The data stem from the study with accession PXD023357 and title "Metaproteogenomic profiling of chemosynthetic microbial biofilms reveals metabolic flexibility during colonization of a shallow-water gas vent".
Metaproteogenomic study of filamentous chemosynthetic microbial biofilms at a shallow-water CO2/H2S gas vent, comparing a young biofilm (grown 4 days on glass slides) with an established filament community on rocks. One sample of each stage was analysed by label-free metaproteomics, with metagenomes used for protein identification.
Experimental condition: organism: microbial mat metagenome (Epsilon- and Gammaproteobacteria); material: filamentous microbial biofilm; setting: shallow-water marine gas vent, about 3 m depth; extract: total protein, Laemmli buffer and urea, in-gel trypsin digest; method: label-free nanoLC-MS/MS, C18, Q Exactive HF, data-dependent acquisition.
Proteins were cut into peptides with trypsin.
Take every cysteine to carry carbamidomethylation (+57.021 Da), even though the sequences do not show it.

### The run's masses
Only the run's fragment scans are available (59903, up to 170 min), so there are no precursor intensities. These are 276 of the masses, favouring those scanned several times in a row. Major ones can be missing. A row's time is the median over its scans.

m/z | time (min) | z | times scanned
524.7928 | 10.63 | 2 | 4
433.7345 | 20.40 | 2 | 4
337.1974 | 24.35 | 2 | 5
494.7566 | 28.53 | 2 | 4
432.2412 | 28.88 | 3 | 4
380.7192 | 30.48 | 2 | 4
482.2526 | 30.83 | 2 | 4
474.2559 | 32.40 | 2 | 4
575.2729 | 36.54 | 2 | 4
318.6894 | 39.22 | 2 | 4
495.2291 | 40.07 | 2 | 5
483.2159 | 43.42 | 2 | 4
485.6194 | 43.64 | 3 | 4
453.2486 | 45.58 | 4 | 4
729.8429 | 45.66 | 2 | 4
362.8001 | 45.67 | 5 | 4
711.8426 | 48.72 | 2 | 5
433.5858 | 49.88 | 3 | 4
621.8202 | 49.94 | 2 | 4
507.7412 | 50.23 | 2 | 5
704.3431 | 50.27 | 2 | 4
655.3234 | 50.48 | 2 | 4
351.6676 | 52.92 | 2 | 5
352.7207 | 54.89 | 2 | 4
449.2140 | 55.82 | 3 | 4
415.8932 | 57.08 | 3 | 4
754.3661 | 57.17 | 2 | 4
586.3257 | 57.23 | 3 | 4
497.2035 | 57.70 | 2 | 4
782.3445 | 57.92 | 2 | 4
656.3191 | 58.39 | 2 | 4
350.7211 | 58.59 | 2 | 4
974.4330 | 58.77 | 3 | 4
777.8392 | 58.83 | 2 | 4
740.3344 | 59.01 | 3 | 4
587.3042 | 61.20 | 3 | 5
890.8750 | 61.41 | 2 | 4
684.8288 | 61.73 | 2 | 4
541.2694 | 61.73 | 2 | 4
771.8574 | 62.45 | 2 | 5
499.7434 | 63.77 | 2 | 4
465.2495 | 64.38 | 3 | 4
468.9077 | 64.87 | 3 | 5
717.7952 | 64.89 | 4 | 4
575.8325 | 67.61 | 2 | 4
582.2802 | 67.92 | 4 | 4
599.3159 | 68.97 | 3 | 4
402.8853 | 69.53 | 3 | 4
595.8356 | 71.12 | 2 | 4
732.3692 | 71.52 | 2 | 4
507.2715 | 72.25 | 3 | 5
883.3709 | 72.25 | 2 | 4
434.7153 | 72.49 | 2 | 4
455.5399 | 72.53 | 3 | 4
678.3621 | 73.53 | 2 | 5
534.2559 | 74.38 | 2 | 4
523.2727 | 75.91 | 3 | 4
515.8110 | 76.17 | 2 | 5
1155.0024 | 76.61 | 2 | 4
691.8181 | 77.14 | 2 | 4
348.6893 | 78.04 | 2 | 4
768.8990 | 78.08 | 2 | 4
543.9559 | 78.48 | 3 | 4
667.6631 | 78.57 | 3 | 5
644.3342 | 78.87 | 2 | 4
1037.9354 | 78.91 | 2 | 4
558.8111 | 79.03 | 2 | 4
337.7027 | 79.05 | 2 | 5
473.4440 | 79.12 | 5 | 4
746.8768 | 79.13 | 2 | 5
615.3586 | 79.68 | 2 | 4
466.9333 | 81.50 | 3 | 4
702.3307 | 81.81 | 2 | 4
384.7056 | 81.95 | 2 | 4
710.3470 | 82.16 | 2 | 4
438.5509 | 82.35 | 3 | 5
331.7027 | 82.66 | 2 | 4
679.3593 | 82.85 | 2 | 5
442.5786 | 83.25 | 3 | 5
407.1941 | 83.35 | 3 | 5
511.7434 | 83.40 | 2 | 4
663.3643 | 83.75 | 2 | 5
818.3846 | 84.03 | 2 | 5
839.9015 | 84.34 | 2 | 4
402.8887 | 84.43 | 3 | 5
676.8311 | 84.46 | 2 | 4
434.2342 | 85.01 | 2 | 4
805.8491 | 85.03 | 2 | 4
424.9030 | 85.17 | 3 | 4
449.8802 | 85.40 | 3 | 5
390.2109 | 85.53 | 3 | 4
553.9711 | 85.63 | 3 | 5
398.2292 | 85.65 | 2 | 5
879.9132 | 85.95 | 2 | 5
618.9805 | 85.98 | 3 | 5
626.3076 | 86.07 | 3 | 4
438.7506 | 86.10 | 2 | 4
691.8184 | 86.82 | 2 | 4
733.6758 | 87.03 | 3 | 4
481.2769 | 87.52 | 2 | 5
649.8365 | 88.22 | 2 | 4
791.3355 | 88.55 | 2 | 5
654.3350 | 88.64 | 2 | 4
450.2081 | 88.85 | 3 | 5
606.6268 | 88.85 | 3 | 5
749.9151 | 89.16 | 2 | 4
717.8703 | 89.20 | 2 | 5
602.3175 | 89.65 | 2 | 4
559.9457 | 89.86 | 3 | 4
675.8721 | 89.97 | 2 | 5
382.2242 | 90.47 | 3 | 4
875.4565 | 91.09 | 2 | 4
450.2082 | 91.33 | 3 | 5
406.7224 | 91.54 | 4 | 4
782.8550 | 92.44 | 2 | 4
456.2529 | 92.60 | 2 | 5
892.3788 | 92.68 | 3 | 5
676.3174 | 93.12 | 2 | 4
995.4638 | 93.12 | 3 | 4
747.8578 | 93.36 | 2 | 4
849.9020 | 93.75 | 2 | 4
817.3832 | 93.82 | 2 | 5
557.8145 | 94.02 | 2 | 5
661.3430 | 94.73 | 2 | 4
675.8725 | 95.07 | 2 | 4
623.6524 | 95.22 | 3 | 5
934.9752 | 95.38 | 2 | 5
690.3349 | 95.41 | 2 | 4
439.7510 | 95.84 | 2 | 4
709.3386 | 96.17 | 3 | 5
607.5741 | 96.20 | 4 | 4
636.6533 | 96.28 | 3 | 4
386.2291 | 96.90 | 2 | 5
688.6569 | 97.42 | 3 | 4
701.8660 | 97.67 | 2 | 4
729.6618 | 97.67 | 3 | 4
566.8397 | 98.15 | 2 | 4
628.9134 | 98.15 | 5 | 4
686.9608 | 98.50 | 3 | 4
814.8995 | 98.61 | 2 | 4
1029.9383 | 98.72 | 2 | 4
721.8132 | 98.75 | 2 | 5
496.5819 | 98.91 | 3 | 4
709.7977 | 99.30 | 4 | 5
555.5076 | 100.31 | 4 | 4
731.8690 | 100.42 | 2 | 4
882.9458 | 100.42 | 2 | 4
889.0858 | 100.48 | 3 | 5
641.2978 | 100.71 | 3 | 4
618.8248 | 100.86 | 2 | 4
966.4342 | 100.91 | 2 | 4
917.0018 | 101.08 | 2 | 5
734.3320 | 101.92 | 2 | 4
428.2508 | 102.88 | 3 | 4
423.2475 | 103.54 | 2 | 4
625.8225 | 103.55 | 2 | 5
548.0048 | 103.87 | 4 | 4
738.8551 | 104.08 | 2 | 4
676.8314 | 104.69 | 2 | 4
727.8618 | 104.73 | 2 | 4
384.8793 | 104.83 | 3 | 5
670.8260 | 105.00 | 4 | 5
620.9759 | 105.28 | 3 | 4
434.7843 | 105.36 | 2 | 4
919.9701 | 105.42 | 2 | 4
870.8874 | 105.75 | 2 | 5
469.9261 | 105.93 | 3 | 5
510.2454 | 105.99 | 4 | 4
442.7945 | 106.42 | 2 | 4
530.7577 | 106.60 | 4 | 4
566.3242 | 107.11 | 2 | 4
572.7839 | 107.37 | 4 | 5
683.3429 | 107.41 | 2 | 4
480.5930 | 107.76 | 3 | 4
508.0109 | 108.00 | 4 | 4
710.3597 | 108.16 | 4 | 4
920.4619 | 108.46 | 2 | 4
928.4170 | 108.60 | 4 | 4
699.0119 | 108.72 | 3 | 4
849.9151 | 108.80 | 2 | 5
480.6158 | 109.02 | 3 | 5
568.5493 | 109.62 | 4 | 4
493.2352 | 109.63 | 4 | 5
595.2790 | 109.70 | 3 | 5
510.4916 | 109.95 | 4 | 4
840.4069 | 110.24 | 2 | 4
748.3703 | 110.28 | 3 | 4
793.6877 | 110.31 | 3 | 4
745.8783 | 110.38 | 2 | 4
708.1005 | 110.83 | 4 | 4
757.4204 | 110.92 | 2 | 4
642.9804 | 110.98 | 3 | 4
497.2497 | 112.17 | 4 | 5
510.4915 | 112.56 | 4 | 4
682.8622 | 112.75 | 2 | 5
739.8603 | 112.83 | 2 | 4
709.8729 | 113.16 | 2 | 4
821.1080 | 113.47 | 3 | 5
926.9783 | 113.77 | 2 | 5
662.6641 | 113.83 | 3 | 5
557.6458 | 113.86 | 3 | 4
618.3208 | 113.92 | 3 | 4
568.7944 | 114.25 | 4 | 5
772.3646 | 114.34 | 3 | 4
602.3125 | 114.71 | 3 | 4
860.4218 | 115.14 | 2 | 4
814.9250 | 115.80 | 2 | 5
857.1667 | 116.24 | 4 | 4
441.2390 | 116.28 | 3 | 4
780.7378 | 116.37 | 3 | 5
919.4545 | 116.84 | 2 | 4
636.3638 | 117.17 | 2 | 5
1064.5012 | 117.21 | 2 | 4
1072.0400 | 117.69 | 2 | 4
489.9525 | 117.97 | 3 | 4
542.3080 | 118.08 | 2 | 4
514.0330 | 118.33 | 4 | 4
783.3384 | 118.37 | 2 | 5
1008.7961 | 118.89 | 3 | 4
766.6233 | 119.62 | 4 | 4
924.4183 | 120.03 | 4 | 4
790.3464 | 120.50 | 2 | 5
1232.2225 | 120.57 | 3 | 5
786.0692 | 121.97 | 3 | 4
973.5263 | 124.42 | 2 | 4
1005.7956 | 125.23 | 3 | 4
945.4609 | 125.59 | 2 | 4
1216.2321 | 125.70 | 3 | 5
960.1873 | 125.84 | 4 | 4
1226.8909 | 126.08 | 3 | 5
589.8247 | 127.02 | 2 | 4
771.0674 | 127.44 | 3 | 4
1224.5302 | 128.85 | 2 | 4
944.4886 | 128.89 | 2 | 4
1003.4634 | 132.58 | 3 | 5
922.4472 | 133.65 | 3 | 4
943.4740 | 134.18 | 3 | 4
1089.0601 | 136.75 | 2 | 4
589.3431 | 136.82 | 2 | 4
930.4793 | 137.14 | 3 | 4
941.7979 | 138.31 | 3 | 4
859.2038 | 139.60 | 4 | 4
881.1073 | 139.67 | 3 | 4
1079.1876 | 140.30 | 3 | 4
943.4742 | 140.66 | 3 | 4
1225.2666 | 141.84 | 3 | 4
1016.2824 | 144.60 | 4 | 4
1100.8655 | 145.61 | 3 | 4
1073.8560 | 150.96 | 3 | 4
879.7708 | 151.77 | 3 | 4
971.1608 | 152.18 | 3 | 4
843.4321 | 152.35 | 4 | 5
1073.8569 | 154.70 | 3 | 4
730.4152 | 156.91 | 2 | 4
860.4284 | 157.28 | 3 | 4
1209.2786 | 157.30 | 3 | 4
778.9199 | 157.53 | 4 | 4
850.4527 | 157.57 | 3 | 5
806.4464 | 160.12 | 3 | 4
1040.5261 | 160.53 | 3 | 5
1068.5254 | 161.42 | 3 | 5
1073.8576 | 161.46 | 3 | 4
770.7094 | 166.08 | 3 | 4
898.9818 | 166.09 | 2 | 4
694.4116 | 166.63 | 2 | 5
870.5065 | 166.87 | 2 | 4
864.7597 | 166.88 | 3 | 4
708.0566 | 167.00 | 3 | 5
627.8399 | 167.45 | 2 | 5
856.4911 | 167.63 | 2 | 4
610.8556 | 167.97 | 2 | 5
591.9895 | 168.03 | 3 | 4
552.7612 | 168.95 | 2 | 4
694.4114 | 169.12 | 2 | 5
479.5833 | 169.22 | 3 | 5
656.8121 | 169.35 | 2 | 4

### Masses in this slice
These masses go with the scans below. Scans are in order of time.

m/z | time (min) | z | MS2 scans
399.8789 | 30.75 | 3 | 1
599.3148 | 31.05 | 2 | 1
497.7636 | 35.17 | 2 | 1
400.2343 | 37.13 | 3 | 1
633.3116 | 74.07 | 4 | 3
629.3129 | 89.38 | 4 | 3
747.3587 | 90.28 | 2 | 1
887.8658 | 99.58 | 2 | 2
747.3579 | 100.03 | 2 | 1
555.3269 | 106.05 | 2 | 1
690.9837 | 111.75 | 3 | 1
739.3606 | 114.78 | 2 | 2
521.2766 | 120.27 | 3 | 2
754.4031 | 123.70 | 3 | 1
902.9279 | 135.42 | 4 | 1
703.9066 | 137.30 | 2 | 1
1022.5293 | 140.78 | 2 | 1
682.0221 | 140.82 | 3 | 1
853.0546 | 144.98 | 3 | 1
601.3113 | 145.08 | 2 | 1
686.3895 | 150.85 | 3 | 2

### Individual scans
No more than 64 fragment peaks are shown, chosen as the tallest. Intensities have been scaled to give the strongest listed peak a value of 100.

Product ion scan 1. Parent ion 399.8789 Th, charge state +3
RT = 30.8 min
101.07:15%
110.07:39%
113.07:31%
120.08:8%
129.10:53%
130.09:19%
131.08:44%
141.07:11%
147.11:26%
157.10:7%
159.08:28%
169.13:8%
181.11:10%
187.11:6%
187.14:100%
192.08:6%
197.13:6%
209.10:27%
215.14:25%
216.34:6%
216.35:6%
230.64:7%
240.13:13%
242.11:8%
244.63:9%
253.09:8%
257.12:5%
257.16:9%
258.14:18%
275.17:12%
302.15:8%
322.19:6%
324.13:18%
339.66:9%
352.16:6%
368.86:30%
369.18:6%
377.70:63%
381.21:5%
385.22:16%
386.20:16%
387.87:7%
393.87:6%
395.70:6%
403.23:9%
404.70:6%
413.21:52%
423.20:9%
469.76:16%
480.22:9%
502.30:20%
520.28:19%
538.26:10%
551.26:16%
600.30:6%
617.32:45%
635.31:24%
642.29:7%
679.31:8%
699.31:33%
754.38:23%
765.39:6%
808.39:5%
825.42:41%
Candidate: GTTIAHDVQQK
Confidence in the match: 99%
Fragment ions: 101.07 imm(Q), 110.07 imm(H), 129.10 y1-H2O, 130.09 y1-NH3, 131.08 a2, 141.07 b2-H2O, 147.11 y1, 159.08 b2, 181.11 internal AH-CO, 187.14 internal TI-CO, 197.13 internal TI-H2O, 209.10 internal AH, 215.14 internal TI, 242.11 b3-H2O, 253.09 internal HD, 257.12 internal QQ, 257.16 y2-H2O, 258.14 y2-NH3, 275.17 y2, 322.19 internal IAH, 324.13 internal AHD, 339.66 b7-H2O++, 352.16 internal HDV, 377.70 y6++, 385.22 y3-H2O, 386.20 y3-NH3, 393.87 precursor-H2O+++, 403.23 y3, 404.70 y7-NH3++, 413.21 y7++, 423.20 internal AHDV, 469.76 y8++, 480.22 internal HDVQ, 502.30 y4, 520.28 y9++, 600.30 y5-NH3, 617.32 y5, 754.38 y6, 808.39 y7-NH3, 825.42 y7

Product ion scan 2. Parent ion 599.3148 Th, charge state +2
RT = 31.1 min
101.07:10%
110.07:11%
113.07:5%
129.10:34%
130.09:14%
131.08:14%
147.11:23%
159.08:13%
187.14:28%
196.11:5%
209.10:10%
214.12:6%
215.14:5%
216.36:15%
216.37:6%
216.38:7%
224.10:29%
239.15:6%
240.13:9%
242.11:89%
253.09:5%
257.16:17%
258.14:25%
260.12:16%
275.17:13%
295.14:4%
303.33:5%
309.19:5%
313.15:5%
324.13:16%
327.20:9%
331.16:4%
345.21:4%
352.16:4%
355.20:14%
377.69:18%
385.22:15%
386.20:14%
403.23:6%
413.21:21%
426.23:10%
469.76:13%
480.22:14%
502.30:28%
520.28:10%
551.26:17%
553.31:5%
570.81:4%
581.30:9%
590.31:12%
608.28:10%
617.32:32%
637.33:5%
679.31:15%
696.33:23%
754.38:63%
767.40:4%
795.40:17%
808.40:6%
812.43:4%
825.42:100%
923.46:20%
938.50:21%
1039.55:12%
The same neutral mass as scan 1, at another charge and at about the same time. Shared peaks include scan 1's y4, y5, y6, y6++, y7, y7++, y8++ and y9++.
Candidate: GTTIAHDVQQK
Confidence in the match: 99%
Fragment ions: 101.07 imm(Q), 110.07 imm(H), 129.10 y1-H2O, 130.09 y1-NH3, 131.08 a2, 147.11 y1, 159.08 b2, 187.14 internal TI-CO, 209.10 internal AH, 215.14 internal TI, 242.11 b3-H2O, 253.09 internal HD, 257.16 y2-H2O, 258.14 y2-NH3, 260.12 b3, 275.17 y2, 324.13 internal AHD, 352.16 internal HDV, 355.20 b4-H2O, 377.69 y6++, 385.22 y3-H2O, 386.20 y3-NH3, 403.23 y3, 413.21 y7++, 426.23 b5-H2O, 469.76 y8++, 480.22 internal HDVQ, 502.30 y4, 520.28 y9++, 553.31 a6, 570.81 y10++, 581.30 b6, 590.31 precursor-H2O++, 617.32 y5, 696.33 b7, 754.38 y6, 767.40 a8, 795.40 b8, 808.40 y7-NH3, 825.42 y7, 923.46 b9, 938.50 y8, 1039.55 y9

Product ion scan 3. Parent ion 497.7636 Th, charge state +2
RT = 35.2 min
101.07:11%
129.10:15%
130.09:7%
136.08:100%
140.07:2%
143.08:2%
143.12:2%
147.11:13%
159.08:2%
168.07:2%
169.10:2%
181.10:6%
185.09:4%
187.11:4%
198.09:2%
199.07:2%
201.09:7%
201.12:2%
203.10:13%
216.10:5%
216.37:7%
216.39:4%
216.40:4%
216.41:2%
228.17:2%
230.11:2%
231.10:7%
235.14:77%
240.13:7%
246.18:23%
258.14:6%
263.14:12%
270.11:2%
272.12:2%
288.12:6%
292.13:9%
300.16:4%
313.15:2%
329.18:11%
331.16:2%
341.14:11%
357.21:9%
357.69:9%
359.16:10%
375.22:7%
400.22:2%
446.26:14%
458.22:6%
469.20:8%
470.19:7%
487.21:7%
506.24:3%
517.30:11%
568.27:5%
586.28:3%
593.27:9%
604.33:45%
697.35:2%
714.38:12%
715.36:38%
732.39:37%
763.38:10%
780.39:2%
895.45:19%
Candidate: VYQSAAEVK
Confidence in the match: 99%
Fragment ions: 101.07 imm(Q), 129.10 y1-H2O, 130.09 y1-NH3, 136.08 imm(Y), 143.08 internal AA, 147.11 y1, 159.08 internal SA, 198.09 internal QS-H2O, 201.09 internal AE, 216.10 internal QS, 228.17 y2-H2O, 230.11 internal SAA, 235.14 a2, 246.18 y2, 263.14 b2, 272.12 internal AAE, 292.13 internal YQ, 300.16 internal AEV, 357.21 y3-H2O, 357.69 y7-H2O++, 359.16 internal SAAE, 375.22 y3, 446.26 y4, 517.30 y5, 604.33 y6, 714.38 y7-H2O, 715.36 y7-NH3, 732.39 y7, 895.45 y8

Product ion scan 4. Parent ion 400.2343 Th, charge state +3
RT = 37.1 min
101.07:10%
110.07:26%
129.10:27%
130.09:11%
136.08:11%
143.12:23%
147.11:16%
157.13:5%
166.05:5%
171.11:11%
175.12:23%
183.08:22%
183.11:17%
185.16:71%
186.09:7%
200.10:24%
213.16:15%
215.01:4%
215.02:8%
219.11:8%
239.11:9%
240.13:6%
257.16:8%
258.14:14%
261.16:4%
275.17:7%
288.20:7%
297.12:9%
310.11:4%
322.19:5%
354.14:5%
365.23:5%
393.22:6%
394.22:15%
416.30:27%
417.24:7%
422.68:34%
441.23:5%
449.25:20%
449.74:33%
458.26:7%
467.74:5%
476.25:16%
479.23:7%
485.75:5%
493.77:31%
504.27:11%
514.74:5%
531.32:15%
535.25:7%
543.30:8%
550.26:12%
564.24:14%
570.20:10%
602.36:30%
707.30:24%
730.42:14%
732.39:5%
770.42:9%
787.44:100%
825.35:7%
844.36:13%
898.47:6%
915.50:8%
Candidate: IVAQGQADKIR
Confidence in the match: 99%
Fragment ions: 101.07 imm(Q), 143.12 internal VA-CO, 171.11 internal VA, 175.12 y1, 185.16 a2, 186.09 internal QG, 200.10 internal AQ, 213.16 b2, 257.16 y4-H2O++, 288.20 y2, 394.22 y7++, 416.30 y3, 449.25 y8-H2O++, 449.74 y8-NH3++, 458.26 y8++, 493.77 y9++, 504.27 b10-NH3++, 531.32 y4, 543.30 y10++, 602.36 y5, 730.42 y6, 770.42 y7-NH3, 787.44 y7, 898.47 y8-NH3, 915.50 y8

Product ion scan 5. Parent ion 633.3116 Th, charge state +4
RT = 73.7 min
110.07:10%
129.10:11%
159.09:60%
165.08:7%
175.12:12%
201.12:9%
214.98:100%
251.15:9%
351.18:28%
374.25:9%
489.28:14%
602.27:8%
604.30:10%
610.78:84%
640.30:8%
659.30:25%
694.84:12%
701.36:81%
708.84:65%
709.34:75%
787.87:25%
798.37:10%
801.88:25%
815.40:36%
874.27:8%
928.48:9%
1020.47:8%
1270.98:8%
Candidate: HLM(+15.99)EISQNHNPVWINPDDAKR
Confidence in the match: 99%
Fragment ions: 110.07 imm(H), 159.09 imm(W), 175.12 y1, 201.12 internal IS, 251.15 b2, 351.18 y6++, 374.25 y3, 489.28 y4, 602.27 b10-NH3++, 604.30 y5, 610.78 b10++, 640.30 b5, 659.30 b11++, 701.36 y6, 708.84 b12++, 709.34 b6-H2O, 798.37 y7-NH3, 801.88 b13++, 815.40 y7, 928.48 y8

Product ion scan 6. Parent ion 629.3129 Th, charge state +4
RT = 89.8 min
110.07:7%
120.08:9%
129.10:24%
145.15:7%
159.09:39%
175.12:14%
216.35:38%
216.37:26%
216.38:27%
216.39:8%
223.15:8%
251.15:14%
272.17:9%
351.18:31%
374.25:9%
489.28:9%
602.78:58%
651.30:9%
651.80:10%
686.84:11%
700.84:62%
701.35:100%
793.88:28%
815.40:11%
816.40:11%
Compared with scan 5, this peptide measures about 15.99 Da lighter. Recurring here: scan 5's b2, y1, y3, y4, y6, y6++ and y7. Shifted by that mass, divided by the ion's charge: scan 5's b10++ to 602.78, b11++ to 651.30, b12++ to 700.84, b13++ to 793.88.
Candidate: HLMEISQNHNPVWINPDDAKR
Confidence in the match: 99%
Fragment ions: 110.07 imm(H), 159.09 imm(W), 175.12 y1, 223.15 a2, 251.15 b2, 351.18 y6++, 374.25 y3, 489.28 y4, 602.78 b10++, 651.30 b11++, 651.80 b11++ iso1, 700.84 b12++, 701.35 y6, 793.88 b13++, 815.40 y7

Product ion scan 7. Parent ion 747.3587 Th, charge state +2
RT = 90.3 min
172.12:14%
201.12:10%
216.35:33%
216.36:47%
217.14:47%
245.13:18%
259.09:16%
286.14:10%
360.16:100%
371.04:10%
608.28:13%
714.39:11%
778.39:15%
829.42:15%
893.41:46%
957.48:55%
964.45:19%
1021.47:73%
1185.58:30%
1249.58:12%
Candidate: MLDLGADAVQM(+15.99)GTR
Confidence in the match: 99%
Fragment ions: 217.14 a2, 245.13 b2, 286.14 internal DLG, 360.16 b3, 608.28 y5, 714.39 y7-CH4SO, 778.39 y7, 829.42 y8-CH4SO, 893.41 y8, 957.48 y10-CH4SO, 964.45 y9, 1021.47 y10, 1185.58 y12-CH4SO, 1249.58 y12

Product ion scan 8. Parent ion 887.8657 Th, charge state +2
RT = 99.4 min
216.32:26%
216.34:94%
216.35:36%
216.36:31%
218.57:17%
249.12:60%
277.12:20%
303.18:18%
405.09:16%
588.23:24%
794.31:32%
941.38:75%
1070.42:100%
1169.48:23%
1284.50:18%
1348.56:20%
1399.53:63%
Candidate: EFVDDVEFSCEDAGR
Confidence in the match: 99%
Fragment ions: 249.12 a2, 277.12 b2, 303.18 y3, 588.23 b5-H2O, 794.31 y7, 941.38 y8, 1070.42 y9, 1169.48 y10, 1284.50 y11, 1399.53 y12

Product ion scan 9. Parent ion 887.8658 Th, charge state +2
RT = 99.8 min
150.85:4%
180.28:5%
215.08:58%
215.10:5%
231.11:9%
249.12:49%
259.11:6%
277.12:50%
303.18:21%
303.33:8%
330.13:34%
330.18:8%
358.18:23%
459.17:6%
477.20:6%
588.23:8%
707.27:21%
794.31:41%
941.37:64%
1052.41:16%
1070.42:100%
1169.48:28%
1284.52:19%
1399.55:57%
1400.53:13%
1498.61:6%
The same precursor as scan 8 and at about the same time. Shared peaks include that scan's b2, y3, y7, y8, y9, y10, y11 and y12.
Candidate: EFVDDVEFSCEDAGR
Confidence in the match: 99%
Fragment ions: 215.10 internal VD, 249.12 a2, 259.11 b2-H2O, 277.12 b2, 303.18 y3, 330.13 internal VDD, 358.18 b3-H2O, 459.17 internal DDVE, 477.20 internal FVDD, 588.23 b5-H2O, 707.27 y6, 794.31 y7, 941.37 y8, 1052.41 y9-H2O, 1070.42 y9, 1169.48 y10, 1284.52 y11, 1399.55 y12, 1498.61 y13

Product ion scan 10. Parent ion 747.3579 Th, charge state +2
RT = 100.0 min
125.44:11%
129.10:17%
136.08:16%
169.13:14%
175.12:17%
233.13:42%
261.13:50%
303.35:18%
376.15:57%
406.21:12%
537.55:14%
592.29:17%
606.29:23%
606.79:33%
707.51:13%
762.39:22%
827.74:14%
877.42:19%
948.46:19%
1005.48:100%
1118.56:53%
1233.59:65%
Candidate: M(+15.99)LDLGADAVQMGTR
Confidence in the match: 99%
Fragment ions: 175.12 y1, 233.13 a2, 261.13 b2, 376.15 b3, 592.29 y5, 762.39 y7, 877.42 y8, 948.46 y9, 1005.48 y10, 1118.56 y11, 1233.59 y12

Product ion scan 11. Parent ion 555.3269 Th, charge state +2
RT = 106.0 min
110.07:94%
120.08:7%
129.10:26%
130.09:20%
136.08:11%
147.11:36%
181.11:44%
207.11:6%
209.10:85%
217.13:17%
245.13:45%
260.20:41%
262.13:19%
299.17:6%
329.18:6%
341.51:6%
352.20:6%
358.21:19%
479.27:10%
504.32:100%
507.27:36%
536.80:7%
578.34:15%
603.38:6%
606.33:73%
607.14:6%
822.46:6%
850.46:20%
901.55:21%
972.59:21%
Candidate: HAAGGIVPFLK
Confidence in the match: 99%
Fragment ions: 110.07 imm(H), 120.08 imm(F), 129.10 y1-H2O, 130.09 y1-NH3, 147.11 y1, 181.11 a2, 209.10 b2, 217.13 internal PF-CO, 245.13 internal PF, 260.20 y2, 262.13 b3-H2O, 299.17 internal AGGI, 352.20 b8++, 358.21 internal PFL, 479.27 a6, 504.32 y4, 507.27 b6, 578.34 a7, 603.38 y5, 606.33 b7, 822.46 a9, 850.46 b9, 901.55 y9, 972.59 y10

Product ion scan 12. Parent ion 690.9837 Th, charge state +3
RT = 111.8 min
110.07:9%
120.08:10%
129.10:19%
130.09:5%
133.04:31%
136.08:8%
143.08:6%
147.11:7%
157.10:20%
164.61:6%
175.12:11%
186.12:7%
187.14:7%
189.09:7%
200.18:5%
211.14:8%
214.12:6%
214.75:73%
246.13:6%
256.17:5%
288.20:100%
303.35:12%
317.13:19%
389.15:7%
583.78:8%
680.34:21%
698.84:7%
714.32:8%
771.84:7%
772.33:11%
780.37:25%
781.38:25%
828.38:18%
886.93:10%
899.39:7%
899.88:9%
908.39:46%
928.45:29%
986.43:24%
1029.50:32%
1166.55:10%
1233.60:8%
Candidate: VGVCLDTCHTFTGGYDLR
Confidence in the match: 99%
Fragment ions: 110.07 imm(H), 120.08 imm(F), 129.10 a2, 133.04 imm(C(cam)), 136.08 imm(Y), 157.10 b2, 175.12 y1, 256.17 b3, 288.20 y2, 317.13 internal GVC, 389.15 internal CLD, 583.78 y10++, 680.34 y6, 714.32 y12++, 771.84 y13++, 781.38 y7, 828.38 y14++, 899.39 y15-H2O++, 899.88 y15-NH3++, 908.39 y15++, 928.45 y8, 986.43 y17++, 1029.50 y9, 1166.55 y10

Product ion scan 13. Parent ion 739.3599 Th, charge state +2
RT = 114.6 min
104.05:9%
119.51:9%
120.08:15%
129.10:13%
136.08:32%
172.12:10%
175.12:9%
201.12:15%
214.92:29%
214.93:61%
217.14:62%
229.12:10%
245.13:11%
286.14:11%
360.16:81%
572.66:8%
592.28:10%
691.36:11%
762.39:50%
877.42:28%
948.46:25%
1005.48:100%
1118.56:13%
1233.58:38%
Compared with scan 10, the neutral mass is about 16.00 Da lighter. Recurring here: that scan's y1, y5, y7, y8, y9, y10, y11 and y12. Moved by the same mass: scan 10's b2 to 245.13, b3 to 360.16.
Candidate: MLDLGADAVQMGTR
Confidence in the match: 99%
Fragment ions: 104.05 imm(M), 175.12 y1, 201.12 internal LD-CO, 217.14 a2, 229.12 internal LD, 245.13 b2, 286.14 internal DLG, 360.16 b3, 592.28 y5, 691.36 y6, 762.39 y7, 877.42 y8, 948.46 y9, 1005.48 y10, 1118.56 y11, 1233.58 y12

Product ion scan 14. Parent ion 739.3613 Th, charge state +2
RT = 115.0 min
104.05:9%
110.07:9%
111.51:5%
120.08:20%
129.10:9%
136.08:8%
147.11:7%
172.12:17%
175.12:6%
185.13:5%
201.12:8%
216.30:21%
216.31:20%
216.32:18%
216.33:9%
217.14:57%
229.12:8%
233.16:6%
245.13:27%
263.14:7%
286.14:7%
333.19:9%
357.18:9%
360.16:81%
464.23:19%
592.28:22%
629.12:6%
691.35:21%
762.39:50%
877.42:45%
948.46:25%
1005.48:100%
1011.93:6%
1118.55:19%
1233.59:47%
Same precursor as scan 13 and at about the same time. Recurring here: scan 13's y5, y6, y7, y8, y9, y10, y11 and y12.
Candidate: MLDLGADAVQMGTR
Confidence in the match: 99%
Fragment ions: 104.05 imm(M), 175.12 y1, 201.12 internal LD-CO, 217.14 a2, 229.12 internal LD, 245.13 b2, 286.14 internal DLG, 333.19 y3, 357.18 internal DLGA, 360.16 b3, 464.23 y4, 592.28 y5, 691.35 y6, 762.39 y7, 877.42 y8, 948.46 y9, 1005.48 y10, 1118.55 y11, 1233.59 y12

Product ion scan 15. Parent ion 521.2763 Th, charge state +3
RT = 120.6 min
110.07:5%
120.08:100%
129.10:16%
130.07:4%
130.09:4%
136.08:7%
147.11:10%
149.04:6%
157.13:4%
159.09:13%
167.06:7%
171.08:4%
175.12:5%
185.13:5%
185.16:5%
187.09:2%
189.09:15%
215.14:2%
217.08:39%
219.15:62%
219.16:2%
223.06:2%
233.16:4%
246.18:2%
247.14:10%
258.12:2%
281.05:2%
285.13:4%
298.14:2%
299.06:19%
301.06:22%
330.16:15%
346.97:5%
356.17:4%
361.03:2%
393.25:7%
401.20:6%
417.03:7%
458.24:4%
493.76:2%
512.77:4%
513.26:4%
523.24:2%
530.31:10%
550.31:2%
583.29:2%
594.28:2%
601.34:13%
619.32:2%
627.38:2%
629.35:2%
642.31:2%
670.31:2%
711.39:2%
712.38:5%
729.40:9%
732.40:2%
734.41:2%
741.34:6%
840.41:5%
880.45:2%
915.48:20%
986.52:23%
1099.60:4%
Candidate: FVSEIAWQAHFVK
Confidence in the match: 99%
Fragment ions: 110.07 imm(H), 120.08 imm(F), 129.10 y1-H2O, 130.09 y1-NH3, 147.11 y1, 157.13 internal IA-CO, 159.09 imm(W), 185.13 internal IA, 189.09 internal SE-CO, 217.08 internal SE, 219.15 a2, 246.18 y2, 247.14 b2, 258.12 internal AW, 285.13 internal HF, 330.16 internal SEI, 356.17 internal AHF, 393.25 y3, 401.20 internal SEIA, 458.24 y7++, 493.76 y8++, 523.24 internal WQAH, 530.31 y4, 550.31 y9++, 601.34 y5, 712.38 y6-NH3, 729.40 y6, 915.48 y7, 986.52 y8, 1099.60 y9

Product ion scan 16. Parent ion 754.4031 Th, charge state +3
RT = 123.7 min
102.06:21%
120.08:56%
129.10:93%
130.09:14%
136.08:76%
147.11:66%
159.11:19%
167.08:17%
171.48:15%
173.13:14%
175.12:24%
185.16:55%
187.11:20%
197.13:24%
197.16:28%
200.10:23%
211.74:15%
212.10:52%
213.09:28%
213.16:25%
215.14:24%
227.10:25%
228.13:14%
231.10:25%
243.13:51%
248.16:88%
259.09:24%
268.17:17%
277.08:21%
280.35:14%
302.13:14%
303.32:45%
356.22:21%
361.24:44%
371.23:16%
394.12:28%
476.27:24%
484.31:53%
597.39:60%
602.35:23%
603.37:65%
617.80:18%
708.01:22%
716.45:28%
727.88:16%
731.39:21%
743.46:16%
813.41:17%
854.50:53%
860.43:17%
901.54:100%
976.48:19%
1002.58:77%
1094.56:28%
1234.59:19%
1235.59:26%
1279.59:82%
Candidate: KLEIIEQMEEN(+0.98)GQIELLTK selected as M+2
Confidence in the match: 75%
Close rivals: KLEIIEQMEENGQIELLTK selected as M+3, 15%
The 1 Da shift has two readings: isotope or deamidation.
Fragment ions (top candidate): 102.06 imm(E), 129.10 y1-H2O, 130.09 y1-NH3, 147.11 y1, 248.16 y2, 356.22 internal LEI, 361.24 y3, 371.23 b3, 484.31 b4, 597.39 b5, 603.37 y5, 716.45 y6, 854.50 b7, 901.54 y8

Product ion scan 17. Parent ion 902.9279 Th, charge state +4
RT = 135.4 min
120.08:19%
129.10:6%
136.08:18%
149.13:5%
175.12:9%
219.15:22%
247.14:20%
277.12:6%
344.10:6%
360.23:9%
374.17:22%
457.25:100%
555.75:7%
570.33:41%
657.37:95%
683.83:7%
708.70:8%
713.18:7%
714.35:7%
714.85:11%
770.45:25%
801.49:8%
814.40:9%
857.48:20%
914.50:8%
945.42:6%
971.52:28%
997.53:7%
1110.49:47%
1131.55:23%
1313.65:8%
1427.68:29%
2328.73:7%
Candidate: FVIISGHGSVSDNNPFESALDCGACGGSISLPNAR selected as M+3
Confidence in the match: 90%
Fragment ions: 120.08 imm(F), 175.12 y1, 219.15 a2, 247.14 b2, 277.12 internal FE, 360.23 b3, 374.17 internal PFE, 457.25 y4, 570.33 y5, 657.37 y6, 714.35 b14++, 714.85 b14++ iso1, 770.45 y7, 857.48 y8, 914.50 y9, 971.52 y10, 997.53 b10, 1131.55 y11, 1313.65 b13, 1427.68 b14

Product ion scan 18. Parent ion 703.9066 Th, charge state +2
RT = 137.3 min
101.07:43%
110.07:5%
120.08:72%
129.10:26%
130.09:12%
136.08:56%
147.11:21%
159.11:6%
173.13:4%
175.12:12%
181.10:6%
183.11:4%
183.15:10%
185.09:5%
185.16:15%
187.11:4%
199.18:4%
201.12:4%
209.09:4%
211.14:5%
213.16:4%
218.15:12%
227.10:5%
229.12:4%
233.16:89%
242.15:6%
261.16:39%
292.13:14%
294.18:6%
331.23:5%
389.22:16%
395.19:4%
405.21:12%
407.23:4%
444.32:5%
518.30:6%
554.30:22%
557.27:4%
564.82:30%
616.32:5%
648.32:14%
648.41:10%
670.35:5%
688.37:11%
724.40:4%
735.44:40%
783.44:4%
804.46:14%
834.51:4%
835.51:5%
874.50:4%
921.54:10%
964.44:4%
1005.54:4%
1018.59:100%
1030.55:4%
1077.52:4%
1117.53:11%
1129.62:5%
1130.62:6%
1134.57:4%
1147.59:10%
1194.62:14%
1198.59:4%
Candidate: FLQPSVSGFLLAK
Confidence in the match: 99%
Fragment ions: 101.07 imm(Q), 120.08 imm(F), 129.10 y1-H2O, 130.09 y1-NH3, 147.11 y1, 159.11 internal SV-CO, 185.09 internal PS, 187.11 internal SV, 201.12 y2-NH3, 218.15 y2, 233.16 a2, 242.15 internal LQ, 261.16 b2, 292.13 internal SGF, 331.23 y3, 389.22 b3, 405.21 internal SGFL, 444.32 y4, 564.82 y11-H2O++, 648.41 y6, 735.44 y7, 834.51 y8, 921.54 y9, 1018.59 y10, 1129.62 y11-NH3, 1130.62 y11-NH3 iso1

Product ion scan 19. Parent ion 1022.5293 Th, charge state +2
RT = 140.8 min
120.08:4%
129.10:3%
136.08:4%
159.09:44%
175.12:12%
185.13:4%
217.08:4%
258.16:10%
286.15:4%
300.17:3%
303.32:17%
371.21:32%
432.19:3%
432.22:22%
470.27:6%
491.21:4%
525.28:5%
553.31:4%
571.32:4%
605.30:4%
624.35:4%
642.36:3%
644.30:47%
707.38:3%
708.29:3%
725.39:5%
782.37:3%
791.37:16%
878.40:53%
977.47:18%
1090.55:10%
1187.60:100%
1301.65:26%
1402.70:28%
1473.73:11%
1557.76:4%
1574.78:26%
Candidate: ALWVTATNPLVSFPDQER
Confidence in the match: 99%
Fragment ions: 120.08 imm(F), 159.09 imm(W), 175.12 y1, 185.13 b2, 258.16 internal WV-CO, 286.15 internal WV, 300.17 internal LW, 371.21 b3, 432.22 y3, 470.27 b4, 553.31 b5-H2O, 571.32 b5, 624.35 b6-H2O, 642.36 b6, 644.30 y5, 725.39 b7-H2O, 791.37 y6, 878.40 y7, 977.47 y8, 1090.55 y9, 1187.60 y10, 1301.65 y11, 1402.70 y12, 1473.73 y13, 1557.76 y14-NH3, 1574.78 y14

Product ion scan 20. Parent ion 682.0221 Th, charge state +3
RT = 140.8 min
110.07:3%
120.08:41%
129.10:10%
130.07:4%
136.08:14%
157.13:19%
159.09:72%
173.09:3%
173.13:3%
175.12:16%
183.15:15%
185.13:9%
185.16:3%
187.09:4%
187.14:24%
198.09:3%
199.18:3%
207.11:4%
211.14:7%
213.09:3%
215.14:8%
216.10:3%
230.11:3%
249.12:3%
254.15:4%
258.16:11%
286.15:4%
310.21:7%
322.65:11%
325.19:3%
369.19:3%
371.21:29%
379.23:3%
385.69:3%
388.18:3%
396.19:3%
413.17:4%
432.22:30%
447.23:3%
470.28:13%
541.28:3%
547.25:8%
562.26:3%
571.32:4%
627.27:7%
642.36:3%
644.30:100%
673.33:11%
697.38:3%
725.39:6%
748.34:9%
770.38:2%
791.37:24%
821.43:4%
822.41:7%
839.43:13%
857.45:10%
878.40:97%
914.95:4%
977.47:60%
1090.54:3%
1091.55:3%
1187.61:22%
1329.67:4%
The same neutral mass as scan 19, in a different charge state and at about the same time. Recurring here: scan 19's b6, y1, y3, y5, y6, y7, y8 and y10.
Candidate: ALWVTATNPLVSFPDQER
Confidence in the match: 99%
Fragment ions: 120.08 imm(F), 157.13 a2, 159.09 imm(W), 173.09 internal TA, 175.12 y1, 183.15 internal PL-CO, 185.13 b2, 198.09 internal TN-H2O, 211.14 internal PL, 213.09 internal PD, 216.10 internal TN, 258.16 internal WV-CO, 286.15 internal WV, 310.21 internal PLV, 322.65 y5++, 325.19 internal NPL, 371.21 b3, 388.18 internal TATN, 396.19 y6++, 432.22 y3, 470.28 b4, 547.25 y4, 571.32 b5, 627.27 y5-NH3, 642.36 b6, 644.30 y5, 725.39 b7-H2O, 791.37 y6, 839.43 b8-H2O, 857.45 b8, 878.40 y7, 977.47 y8, 1187.61 y10

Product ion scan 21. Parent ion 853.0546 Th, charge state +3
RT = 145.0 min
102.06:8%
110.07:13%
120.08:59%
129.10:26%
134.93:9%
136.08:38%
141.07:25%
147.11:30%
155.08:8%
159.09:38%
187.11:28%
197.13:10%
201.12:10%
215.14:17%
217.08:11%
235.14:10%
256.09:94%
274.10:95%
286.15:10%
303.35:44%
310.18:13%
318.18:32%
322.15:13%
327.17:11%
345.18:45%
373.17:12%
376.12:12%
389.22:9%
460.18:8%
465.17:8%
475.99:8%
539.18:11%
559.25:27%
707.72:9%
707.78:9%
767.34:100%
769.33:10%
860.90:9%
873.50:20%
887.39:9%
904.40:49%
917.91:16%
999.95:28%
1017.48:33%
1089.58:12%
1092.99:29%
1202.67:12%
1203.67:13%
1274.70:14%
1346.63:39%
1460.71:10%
Candidate: GTDVWYDMEISELLHPECAYK selected as M+1
Confidence in the match: 99%
Fragment ions: 102.06 imm(E), 110.07 imm(H), 129.10 y1-H2O, 136.08 imm(Y), 141.07 b2-H2O, 147.11 y1, 159.09 imm(W), 201.12 internal IS, 217.08 internal TD, 256.09 b3-H2O, 274.10 b3, 286.15 internal VW, 310.18 y2, 345.18 a4, 373.17 b4, 376.12 internal DME, 465.17 internal WYD, 539.18 internal YDME, 559.25 b5, 767.34 y6, 904.40 y7, 917.91 y15++, 1017.48 y8, 1346.63 y11

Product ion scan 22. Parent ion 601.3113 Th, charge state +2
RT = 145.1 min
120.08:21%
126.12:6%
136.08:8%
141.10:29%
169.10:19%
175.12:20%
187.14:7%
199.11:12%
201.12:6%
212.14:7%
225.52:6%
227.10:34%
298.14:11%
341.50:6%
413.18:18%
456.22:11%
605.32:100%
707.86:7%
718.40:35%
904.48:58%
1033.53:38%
Candidate: APEWLPWFR
Confidence in the match: 95%
Fragment ions: 120.08 imm(F), 141.10 a2, 169.10 b2, 175.12 y1, 199.11 internal PE-CO, 227.10 internal PE, 298.14 b3, 413.18 internal PEW, 605.32 y4, 718.40 y5, 904.48 y6, 1033.53 y7

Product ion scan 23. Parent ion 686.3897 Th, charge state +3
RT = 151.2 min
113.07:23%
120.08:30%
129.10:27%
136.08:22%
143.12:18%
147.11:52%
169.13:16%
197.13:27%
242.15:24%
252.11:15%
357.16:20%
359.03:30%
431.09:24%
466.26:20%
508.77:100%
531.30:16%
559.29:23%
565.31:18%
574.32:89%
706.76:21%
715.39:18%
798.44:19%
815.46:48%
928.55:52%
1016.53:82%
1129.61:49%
Candidate: (+26.02)-LGPQHVGPFGLLQLAADGIK
Confidence in the match: 35%
Fragment ions: 120.08 imm(F), 129.10 y1-H2O, 147.11 y1, 169.13 a2, 197.13 b2, 242.15 internal LQ, 508.77 b10++, 531.30 a5, 559.29 b5, 565.31 b11++, 574.32 y6, 715.39 b7, 798.44 y8-NH3, 815.46 y8, 928.55 y9, 1016.53 b10, 1129.61 b11

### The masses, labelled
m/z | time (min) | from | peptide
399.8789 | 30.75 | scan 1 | GTTIAHDVQQK
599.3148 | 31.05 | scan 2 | GTTIAHDVQQK
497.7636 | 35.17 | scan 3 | VYQSAAEVK
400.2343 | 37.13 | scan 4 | IVAQGQADKIR
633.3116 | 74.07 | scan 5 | HLM(+15.99)EISQNHNPVWINPDDAKR
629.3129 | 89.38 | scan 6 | HLMEISQNHNPVWINPDDAKR
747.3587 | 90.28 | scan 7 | MLDLGADAVQM(+15.99)GTR
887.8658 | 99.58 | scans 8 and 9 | EFVDDVEFSCEDAGR
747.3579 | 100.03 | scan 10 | M(+15.99)LDLGADAVQMGTR
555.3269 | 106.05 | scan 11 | HAAGGIVPFLK
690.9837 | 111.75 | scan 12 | VGVCLDTCHTFTGGYDLR
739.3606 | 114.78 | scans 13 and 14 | MLDLGADAVQMGTR
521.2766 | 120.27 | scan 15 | FVSEIAWQAHFVK
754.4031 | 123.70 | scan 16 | KLEIIEQMEEN(+0.98)GQIELLTK selected as M+2 (uncertain)
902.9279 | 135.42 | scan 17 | FVIISGHGSVSDNNPFESALDCGACGGSISLPNAR selected as M+3
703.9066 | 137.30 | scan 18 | FLQPSVSGFLLAK
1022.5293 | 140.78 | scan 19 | ALWVTATNPLVSFPDQER
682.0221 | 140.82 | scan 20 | ALWVTATNPLVSFPDQER
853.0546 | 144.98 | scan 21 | GTDVWYDMEISELLHPECAYK selected as M+1
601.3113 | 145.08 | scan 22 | APEWLPWFR
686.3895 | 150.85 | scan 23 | (+26.02)-LGPQHVGPFGLLQLAADGIK (only a guess)